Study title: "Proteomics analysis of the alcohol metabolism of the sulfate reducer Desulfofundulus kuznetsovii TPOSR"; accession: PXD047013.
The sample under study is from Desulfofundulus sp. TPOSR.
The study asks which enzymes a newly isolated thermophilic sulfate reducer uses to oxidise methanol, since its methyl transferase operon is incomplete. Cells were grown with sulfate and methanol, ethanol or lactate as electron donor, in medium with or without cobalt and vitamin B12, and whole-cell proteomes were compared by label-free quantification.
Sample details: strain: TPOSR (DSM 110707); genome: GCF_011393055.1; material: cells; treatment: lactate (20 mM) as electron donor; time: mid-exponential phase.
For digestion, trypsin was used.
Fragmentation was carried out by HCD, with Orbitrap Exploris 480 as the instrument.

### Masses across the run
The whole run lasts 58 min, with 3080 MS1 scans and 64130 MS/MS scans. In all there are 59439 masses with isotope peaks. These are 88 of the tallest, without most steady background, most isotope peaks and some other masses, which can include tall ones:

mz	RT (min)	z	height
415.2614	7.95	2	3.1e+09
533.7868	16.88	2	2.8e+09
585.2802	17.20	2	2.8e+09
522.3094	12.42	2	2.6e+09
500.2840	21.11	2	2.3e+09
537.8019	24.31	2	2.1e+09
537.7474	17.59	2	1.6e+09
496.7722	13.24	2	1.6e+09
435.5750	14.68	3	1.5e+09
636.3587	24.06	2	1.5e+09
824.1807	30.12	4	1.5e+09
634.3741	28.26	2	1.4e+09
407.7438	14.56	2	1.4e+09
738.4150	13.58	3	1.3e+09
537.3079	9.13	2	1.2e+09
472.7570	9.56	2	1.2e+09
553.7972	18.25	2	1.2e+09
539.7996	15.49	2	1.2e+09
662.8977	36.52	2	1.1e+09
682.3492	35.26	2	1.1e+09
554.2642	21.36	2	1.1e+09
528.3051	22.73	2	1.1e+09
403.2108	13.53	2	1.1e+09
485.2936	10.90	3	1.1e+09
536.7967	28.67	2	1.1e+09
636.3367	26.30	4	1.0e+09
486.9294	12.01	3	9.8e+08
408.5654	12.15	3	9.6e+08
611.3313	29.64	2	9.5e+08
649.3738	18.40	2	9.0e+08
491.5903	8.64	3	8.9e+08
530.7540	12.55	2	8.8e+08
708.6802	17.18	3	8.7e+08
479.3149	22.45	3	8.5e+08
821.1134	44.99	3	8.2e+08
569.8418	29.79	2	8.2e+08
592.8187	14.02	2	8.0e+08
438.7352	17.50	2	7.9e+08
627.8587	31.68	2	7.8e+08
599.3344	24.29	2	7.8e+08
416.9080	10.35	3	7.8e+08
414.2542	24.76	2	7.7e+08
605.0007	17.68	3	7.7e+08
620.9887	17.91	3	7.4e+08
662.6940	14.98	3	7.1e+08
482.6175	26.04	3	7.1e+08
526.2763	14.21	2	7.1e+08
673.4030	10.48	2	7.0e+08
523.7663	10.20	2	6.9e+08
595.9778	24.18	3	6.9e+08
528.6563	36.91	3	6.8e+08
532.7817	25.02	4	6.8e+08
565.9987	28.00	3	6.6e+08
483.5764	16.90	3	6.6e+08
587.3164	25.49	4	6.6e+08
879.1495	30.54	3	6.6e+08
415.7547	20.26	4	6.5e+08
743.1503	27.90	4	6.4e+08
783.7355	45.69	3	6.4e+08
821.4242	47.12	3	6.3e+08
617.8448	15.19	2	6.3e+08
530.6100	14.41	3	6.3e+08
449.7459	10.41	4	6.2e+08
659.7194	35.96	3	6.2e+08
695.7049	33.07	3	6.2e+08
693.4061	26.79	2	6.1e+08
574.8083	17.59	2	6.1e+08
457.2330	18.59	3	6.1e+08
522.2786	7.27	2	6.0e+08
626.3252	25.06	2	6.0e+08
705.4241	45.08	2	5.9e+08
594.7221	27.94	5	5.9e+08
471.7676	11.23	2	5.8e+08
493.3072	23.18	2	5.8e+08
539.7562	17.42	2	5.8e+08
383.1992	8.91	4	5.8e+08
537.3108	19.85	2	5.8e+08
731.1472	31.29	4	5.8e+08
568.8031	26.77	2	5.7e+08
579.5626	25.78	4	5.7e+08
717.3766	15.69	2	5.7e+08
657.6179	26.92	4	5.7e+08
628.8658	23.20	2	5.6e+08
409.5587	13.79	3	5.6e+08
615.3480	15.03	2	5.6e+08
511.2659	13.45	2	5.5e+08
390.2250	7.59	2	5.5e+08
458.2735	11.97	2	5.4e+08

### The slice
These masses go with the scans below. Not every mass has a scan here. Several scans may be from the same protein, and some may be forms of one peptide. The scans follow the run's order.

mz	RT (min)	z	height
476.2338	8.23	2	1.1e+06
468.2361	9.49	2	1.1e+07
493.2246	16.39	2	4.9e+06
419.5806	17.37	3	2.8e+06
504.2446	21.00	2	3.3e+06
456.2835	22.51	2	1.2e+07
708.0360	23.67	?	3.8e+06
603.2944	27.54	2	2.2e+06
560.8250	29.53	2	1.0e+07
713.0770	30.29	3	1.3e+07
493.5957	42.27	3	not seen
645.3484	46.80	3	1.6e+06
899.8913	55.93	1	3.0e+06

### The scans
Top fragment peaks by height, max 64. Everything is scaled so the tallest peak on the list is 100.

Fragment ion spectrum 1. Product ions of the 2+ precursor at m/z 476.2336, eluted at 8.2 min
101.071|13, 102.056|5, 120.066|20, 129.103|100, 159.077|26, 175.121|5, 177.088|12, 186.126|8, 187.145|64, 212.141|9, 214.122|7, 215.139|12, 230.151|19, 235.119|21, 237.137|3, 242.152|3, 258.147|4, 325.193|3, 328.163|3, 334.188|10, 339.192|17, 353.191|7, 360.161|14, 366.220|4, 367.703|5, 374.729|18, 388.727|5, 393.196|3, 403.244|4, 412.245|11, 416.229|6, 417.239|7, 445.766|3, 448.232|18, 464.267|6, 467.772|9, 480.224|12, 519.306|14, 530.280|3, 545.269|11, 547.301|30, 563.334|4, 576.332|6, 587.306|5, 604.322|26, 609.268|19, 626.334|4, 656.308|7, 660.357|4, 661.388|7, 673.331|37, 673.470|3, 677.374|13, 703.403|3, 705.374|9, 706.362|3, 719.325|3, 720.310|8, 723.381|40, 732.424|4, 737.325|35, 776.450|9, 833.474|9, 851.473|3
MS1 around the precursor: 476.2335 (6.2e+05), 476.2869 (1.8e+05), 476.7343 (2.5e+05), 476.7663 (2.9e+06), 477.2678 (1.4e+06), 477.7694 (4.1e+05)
Candidates, best first:
1. TLQESAM[Oxidation]R (99%)
Peak identities: 101.071 (immonium Q), 102.056 (immonium E), 175.121 (y1), 187.145 (a2), 215.139 (b2), 325.193 (b3-H2O), 360.161 (y6-H2O++), 393.196 (y3), 416.229 (y4-CH4SO), 480.224 (y4), 545.269 (y5-CH4SO), 609.268 (y5), 673.331 (y6-CH4SO), 719.325 (y6-H2O), 720.310 (y6-NH3), 737.325 (y6)

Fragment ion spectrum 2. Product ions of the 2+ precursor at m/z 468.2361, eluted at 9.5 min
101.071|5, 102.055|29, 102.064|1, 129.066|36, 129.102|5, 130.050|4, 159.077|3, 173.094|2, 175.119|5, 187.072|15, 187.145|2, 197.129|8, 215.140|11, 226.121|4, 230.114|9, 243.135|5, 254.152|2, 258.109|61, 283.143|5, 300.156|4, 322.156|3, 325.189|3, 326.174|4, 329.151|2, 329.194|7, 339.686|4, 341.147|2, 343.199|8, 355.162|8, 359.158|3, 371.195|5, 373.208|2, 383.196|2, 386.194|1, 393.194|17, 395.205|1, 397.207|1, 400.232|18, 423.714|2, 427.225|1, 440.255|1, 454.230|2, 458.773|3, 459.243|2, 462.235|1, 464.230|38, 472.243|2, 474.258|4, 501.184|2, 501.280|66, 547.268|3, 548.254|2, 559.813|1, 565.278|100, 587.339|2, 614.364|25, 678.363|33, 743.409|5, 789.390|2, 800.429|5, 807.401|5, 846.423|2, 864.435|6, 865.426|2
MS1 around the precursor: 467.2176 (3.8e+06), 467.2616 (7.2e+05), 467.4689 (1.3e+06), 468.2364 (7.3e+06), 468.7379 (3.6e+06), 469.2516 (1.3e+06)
Against scan 1, this peptide measures about 16.00 Da lighter. Recurring here: that scan's b2 and y1. Shifted by that mass: scan 1's y4 to 464.230.
Candidates, best first:
1. TLQESAMR (85%)
Peak identities: 101.071 (immonium Q), 102.055 (immonium E), 175.119 (y1), 187.145 (a2), 197.129 (b2-H2O), 215.140 (b2), 325.189 (b3-H2O), 326.174 (b3-NH3), 343.199 (b3), 454.230 (b4-H2O), 464.230 (y4), 472.243 (b4)

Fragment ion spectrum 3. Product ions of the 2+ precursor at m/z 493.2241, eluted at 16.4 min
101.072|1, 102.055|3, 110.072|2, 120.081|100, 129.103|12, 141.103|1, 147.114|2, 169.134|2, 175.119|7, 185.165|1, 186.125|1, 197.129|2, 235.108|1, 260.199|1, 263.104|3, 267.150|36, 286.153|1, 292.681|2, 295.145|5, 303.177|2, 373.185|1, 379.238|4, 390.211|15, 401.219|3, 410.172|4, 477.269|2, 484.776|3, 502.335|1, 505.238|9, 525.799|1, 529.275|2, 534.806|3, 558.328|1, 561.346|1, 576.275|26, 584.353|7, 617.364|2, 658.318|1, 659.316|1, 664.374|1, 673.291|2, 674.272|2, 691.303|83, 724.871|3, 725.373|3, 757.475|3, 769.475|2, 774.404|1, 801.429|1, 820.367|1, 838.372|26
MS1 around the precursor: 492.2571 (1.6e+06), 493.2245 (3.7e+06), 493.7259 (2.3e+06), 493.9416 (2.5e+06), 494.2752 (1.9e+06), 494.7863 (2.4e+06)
Candidates, best first:
1. FFDADSQR (99%)
Peak identities: 101.072 (immonium Q), 120.081 (immonium F), 175.119 (y1), 235.108 (internal FD-CO), 263.104 (internal FD), 267.150 (a2), 286.153 (y2-NH3), 295.145 (b2), 303.177 (y2), 373.185 (y3-NH3), 390.211 (y3), 410.172 (b3), 505.238 (y4), 576.275 (y5), 673.291 (y6-H2O), 674.272 (y6-NH3), 691.303 (y6), 820.367 (y7-H2O), 838.372 (y7)
Probable second peptide in the scan: ARETAEEADTLIR, 3+, precursor 492.26. Ions: 502.335 (y4), 529.275 (b5), 617.364 (y5), 658.318 (b6)

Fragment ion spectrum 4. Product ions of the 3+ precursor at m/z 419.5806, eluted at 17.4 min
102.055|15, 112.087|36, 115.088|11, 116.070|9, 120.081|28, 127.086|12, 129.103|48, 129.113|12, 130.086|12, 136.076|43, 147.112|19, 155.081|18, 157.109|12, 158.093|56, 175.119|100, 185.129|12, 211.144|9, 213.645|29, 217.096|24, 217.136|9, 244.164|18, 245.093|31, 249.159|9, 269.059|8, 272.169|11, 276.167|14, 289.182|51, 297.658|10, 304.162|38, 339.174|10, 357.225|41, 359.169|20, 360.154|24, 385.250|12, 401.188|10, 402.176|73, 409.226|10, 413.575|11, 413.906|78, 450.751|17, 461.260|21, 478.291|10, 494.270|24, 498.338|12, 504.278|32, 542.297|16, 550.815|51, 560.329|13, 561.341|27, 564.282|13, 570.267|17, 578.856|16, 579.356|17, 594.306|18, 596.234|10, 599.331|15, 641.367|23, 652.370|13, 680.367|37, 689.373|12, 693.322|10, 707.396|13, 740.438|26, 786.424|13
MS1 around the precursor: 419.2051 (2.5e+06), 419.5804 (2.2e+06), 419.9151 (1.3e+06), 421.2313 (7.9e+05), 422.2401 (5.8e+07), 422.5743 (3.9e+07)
Candidates, best first:
1. RLSPPEVFRR (99%)
Peak identities: 102.055 (immonium E), 112.087 (immonium R-NH3), 120.081 (immonium F), 127.086 (b2-NH3++), 129.113 (a1), 157.109 (y1-H2O), 158.093 (y1-NH3), 175.119 (y1), 276.167 (b5++), 289.182 (y4++), 357.225 (b3), 413.575 (p-H2O+++), 413.906 (p-NH3+++), 450.751 (y7++), 461.260 (y3-NH3), 478.291 (y3), 494.270 (y8++), 542.297 (y9-NH3++), 550.815 (y9++), 560.329 (y4-NH3), 680.367 (b6), 689.373 (y5-NH3), 786.424 (y6-NH3)

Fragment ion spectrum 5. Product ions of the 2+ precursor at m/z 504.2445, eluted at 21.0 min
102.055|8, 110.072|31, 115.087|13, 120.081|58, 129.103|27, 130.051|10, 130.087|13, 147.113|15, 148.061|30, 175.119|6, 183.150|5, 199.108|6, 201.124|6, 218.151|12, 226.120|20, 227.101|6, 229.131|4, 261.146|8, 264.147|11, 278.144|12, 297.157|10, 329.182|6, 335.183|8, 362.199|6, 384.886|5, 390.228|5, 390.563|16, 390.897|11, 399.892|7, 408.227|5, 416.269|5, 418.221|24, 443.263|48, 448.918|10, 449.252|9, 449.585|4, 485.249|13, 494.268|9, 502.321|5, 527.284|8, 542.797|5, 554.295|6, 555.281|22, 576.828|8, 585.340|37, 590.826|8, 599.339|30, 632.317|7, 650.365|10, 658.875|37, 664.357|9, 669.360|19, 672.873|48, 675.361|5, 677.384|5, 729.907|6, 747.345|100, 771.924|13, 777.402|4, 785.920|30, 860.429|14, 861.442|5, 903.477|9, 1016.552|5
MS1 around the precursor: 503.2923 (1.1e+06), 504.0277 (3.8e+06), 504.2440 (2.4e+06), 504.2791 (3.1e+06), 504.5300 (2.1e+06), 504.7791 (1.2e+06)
Candidates, best first:
1. ARQEFDLE (98%)
Peak identities: 102.055 (immonium E), 120.081 (immonium F), 130.051 (y1-H2O), 148.061 (y1), 261.146 (y2), 485.249 (b4), 632.317 (b5), 747.345 (b6), 860.429 (b7)
Probable second peptide in the scan: RFNHLYRPIFPEPQAK, 4+, precursor 504.03. Ions: 147.113 (y1), 218.151 (y2), 418.221 (b3), 443.263 (y4), 555.281 (b4), 669.360 (y6)

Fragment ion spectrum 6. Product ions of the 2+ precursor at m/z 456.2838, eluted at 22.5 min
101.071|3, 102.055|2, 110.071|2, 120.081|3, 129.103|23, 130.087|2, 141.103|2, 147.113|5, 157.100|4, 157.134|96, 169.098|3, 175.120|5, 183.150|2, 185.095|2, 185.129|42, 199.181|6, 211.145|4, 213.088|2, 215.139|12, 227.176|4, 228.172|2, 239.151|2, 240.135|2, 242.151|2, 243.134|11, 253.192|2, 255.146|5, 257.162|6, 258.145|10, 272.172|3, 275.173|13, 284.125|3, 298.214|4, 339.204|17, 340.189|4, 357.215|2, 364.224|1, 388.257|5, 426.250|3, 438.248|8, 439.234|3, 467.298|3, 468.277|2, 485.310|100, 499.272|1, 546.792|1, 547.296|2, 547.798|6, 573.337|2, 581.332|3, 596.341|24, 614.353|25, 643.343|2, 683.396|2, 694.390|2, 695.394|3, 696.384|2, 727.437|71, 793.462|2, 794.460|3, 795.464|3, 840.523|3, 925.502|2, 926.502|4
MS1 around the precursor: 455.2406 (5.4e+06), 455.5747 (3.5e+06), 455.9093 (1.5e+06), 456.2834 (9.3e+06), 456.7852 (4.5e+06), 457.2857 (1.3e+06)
Candidates, best first:
1. ALLEPLQK (99%)
Peak identities: 101.071 (immonium Q), 102.055 (immonium E), 129.103 (y1-H2O), 130.087 (y1-NH3), 147.113 (y1), 157.134 (a2), 183.150 (internal PL-CO), 185.129 (b2), 199.181 (internal LL-CO), 211.145 (internal PL), 215.139 (internal LE-CO), 227.176 (internal LL), 242.151 (internal LQ), 243.134 (internal LE), 257.162 (y2-H2O), 258.145 (y2-NH3), 275.173 (y2), 298.214 (b3), 339.204 (internal PLQ), 340.189 (internal LEP), 364.224 (y6++), 388.257 (y3), 467.298 (y4-H2O), 485.310 (y4), 596.341 (y5-H2O), 614.353 (y5), 727.437 (y6), 840.523 (y7)

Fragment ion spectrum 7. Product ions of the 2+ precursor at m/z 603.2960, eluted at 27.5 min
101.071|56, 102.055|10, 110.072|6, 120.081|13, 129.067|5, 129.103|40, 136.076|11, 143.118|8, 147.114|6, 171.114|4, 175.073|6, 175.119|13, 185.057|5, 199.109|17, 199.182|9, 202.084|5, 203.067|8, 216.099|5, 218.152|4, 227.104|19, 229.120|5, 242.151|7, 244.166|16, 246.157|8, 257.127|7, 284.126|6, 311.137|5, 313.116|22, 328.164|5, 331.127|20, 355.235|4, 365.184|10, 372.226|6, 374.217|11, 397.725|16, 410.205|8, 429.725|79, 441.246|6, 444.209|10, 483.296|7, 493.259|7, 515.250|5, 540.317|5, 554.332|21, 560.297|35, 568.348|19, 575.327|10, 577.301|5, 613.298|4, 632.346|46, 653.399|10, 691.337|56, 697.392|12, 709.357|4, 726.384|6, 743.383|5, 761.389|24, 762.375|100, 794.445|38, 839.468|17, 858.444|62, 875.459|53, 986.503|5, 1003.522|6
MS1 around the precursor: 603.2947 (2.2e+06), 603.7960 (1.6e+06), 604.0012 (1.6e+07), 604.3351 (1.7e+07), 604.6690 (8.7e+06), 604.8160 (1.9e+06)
Candidates, best first:
1. DSQLAMWQAR (99%)
Peak identities: 101.071 (immonium Q), 175.073 (a2), 175.119 (y1), 185.057 (b2-H2O), 203.067 (b2), 216.099 (internal SQ), 242.151 (internal QL), 246.157 (y2), 313.116 (b3-H2O), 331.127 (b3), 374.217 (y3), 429.725 (y7-NH3++), 444.209 (b4), 515.250 (b5), 560.297 (y4), 691.337 (y5), 762.375 (y6), 875.459 (y7), 1003.522 (y8)
Probable second peptide in the scan: IIQQAVEGLPEGPIM[Oxidation]AK, 3+, precursor 604.00. Ions: 147.114 (y1), 218.152 (y2), 355.235 (b3), 365.184 (y3), 483.296 (b4), 554.332 (b5), 575.327 (y5), 632.346 (y6), 653.399 (b6), 761.389 (y7), 839.468 (b8), 858.444 (y8)

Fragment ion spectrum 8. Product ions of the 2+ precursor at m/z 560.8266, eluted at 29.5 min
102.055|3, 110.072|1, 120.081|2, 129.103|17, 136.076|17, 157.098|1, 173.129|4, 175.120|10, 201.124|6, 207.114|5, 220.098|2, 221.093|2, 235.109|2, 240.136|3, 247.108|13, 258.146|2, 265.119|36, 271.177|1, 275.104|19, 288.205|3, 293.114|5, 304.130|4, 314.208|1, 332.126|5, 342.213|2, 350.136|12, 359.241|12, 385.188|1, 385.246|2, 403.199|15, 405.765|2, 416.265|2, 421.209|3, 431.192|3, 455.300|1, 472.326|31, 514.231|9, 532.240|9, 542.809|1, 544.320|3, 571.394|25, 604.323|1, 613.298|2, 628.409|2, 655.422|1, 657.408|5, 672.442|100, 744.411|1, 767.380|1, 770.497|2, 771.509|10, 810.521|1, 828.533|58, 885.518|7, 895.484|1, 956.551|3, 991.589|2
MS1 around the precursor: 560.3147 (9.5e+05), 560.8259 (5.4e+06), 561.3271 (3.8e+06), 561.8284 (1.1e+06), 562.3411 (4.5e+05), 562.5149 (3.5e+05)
Candidates, best first:
1. EYGVTVLAIR (99%)
Peak identities: 102.055 (a1), 129.103 (internal GV-CO), 136.076 (immonium Y), 157.098 (internal GV), 173.129 (internal VT-CO), 175.120 (y1), 201.124 (internal VT), 221.093 (internal YG), 240.136 (internal GVT-H2O), 258.146 (internal GVT), 265.119 (a2), 271.177 (y2-NH3), 275.104 (b2-H2O), 288.205 (y2), 293.114 (b2), 314.208 (internal TVL), 332.126 (b3-H2O), 342.213 (y3-NH3), 350.136 (b3), 359.241 (y3), 385.246 (internal TVLA), 405.765 (y8-H2O++), 421.209 (internal YGVT), 431.192 (b4-H2O), 455.300 (y4-NH3), 472.326 (y4), 532.240 (b5-H2O), 571.394 (y5), 655.422 (y6-NH3), 672.442 (y6), 771.509 (y7), 810.521 (y8-H2O), 828.533 (y8), 991.589 (y9)

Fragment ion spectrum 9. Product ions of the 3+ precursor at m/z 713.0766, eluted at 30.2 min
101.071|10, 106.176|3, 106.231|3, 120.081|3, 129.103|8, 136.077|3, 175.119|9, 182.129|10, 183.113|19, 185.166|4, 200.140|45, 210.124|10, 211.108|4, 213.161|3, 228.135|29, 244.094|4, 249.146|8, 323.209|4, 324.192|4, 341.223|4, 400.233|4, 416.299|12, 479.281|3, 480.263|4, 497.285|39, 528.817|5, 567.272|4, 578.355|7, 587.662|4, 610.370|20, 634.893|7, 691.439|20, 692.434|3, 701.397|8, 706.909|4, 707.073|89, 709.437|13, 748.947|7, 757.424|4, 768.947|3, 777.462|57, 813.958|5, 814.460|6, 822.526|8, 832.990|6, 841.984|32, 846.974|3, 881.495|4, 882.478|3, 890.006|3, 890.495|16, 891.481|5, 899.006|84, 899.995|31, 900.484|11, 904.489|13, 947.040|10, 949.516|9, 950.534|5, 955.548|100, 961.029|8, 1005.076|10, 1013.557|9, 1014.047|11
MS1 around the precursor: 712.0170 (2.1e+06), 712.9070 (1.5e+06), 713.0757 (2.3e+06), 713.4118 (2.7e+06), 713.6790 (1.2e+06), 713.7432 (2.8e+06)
Candidates, best first:
1. QVINEGDILVALGRNEKLR (99%)
Peak identities: 101.071 (a1), 175.119 (y1), 185.166 (internal VI-CO), 200.140 (a2), 210.124 (b2-H2O), 211.108 (b2-NH3), 213.161 (internal VI), 228.135 (b2), 244.094 (internal NE), 323.209 (b3-H2O), 324.192 (b3-NH3), 341.223 (b3), 416.299 (y3), 528.817 (y9++), 567.272 (b5-NH3), 578.355 (y10++), 634.893 (y11++), 691.439 (y12++), 707.073 (p-H2O+++), 748.947 (y13++), 768.947 (y14-NH3++), 777.462 (y14++), 841.984 (y15++), 890.006 (y16-H2O++), 890.495 (y16-NH3++), 899.006 (y16++), 947.040 (y17-NH3++), 955.548 (y17++), 1005.076 (y18++)

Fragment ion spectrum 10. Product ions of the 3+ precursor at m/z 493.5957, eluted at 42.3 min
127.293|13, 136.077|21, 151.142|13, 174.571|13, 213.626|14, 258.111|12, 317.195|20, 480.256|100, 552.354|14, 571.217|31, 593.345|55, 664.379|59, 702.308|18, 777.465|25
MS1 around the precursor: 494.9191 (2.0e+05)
Candidates, best first:
1. EMAQELLALYAAR (90%)
Peak identities: 136.077 (immonium Y), 258.111 (internal QE), 317.195 (y3), 480.256 (y4), 571.217 (b5-H2O), 593.345 (y5), 664.379 (y6), 702.308 (b6), 777.465 (y7)

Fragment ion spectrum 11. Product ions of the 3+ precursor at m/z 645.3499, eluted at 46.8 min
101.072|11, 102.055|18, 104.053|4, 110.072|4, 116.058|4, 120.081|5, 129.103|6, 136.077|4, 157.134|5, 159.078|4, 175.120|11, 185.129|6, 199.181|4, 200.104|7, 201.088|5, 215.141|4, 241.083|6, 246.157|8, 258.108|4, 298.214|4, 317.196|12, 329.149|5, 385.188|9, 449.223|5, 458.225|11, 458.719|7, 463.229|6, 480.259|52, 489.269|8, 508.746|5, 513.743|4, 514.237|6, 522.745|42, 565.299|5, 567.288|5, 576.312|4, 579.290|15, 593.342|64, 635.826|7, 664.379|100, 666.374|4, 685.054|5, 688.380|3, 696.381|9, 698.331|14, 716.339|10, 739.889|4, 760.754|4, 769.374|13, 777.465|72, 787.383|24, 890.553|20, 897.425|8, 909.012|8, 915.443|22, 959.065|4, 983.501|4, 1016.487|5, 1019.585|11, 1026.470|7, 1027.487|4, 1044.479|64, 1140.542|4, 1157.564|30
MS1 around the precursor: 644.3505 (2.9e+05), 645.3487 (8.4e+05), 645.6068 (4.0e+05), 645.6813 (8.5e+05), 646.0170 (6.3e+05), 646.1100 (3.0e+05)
Compared with scan 10, the neutral mass is about 455.26 Da heavier. Recurring here: that scan's y3, y4, y5, y6 and y7. Moved by the same mass: scan 10's b6 to 1157.564 (b10 here).
Candidates, best first:
1. EAVREMAQELLALYAAR (99%)
Peak identities: 101.072 (immonium Q), 102.055 (a1), 104.053 (immonium M), 136.077 (immonium Y), 157.134 (internal LA-CO), 175.120 (y1), 185.129 (internal LA), 200.104 (internal AQ), 201.088 (b2), 246.157 (y2), 258.108 (internal QE), 298.214 (internal LLA), 317.196 (y3), 329.149 (internal AQE), 385.188 (b7-H2O++), 449.223 (b8-H2O++), 458.225 (b8++), 463.229 (y4-NH3), 480.259 (y4), 513.743 (b9-H2O++), 514.237 (b9-NH3++), 522.745 (b9++), 567.288 (b5-H2O), 576.312 (y5-NH3), 579.290 (b10++), 593.342 (y5), 635.826 (b11++), 664.379 (y6), 666.374 (y12-H2O++), 698.331 (b6-H2O), 716.339 (b6), 739.889 (y13++), 769.374 (b7-H2O), 777.465 (y7), 787.383 (b7), 890.553 (y8), 897.425 (b8-H2O), 915.443 (b8), 1016.487 (a9), 1019.585 (y9), 1026.470 (b9-H2O), 1044.479 (b9), 1140.542 (b10-NH3), 1157.564 (b10)

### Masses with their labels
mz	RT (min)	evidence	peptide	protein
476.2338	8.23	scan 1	TLQESAM[Oxidation]R	Trk system potassium uptake protein TrkA (A0A1M6F708)
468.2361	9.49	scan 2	TLQESAMR	Trk system potassium uptake protein TrkA (A0A1M6F708)
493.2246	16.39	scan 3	FFDADSQR	mfd
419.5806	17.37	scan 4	RLSPPEVFRR	mfd
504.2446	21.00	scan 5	ARQEFDLE	hemC
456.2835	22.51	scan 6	ALLEPLQK	mfd
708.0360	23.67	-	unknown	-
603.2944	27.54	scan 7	DSQLAMWQAR	hemC
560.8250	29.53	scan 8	EYGVTVLAIR	Trk system potassium uptake protein TrkA (A0A1M6F708)
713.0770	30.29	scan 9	QVINEGDILVALGRNEKLR	Trk system potassium uptake protein TrkA (A0A1M6F708)
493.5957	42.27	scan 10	EMAQELLALYAAR	mfd
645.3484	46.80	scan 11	EAVREMAQELLALYAAR	mfd
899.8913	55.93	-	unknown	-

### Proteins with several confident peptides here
- Scans 1, 2, 8 and 9: 3 peptides of Trk system potassium uptake protein TrkA (SAMN02745219_01385, A0A1M6F708, Desulfofundulus thermosubterraneus). These scans cover residues 161-168, 170-179 and 192-210 of its 214 residues.
- Scans 3, 4, 6, 10 and 11: 5 peptides of Transcription-repair-coupling factor (mfd, A0A1M6CV86, Desulfofundulus thermosubterraneus). These scans cover residues 3-10, 128-137, 206-213 and 587-603 of its 1179 residues.
- Scans 5 and 7: 2 peptides of Porphobilinogen deaminase (hemC, A0A1M6L738, Desulfofundulus thermosubterraneus). These scans cover residues 11-20 and 305-312 of its 312 residues.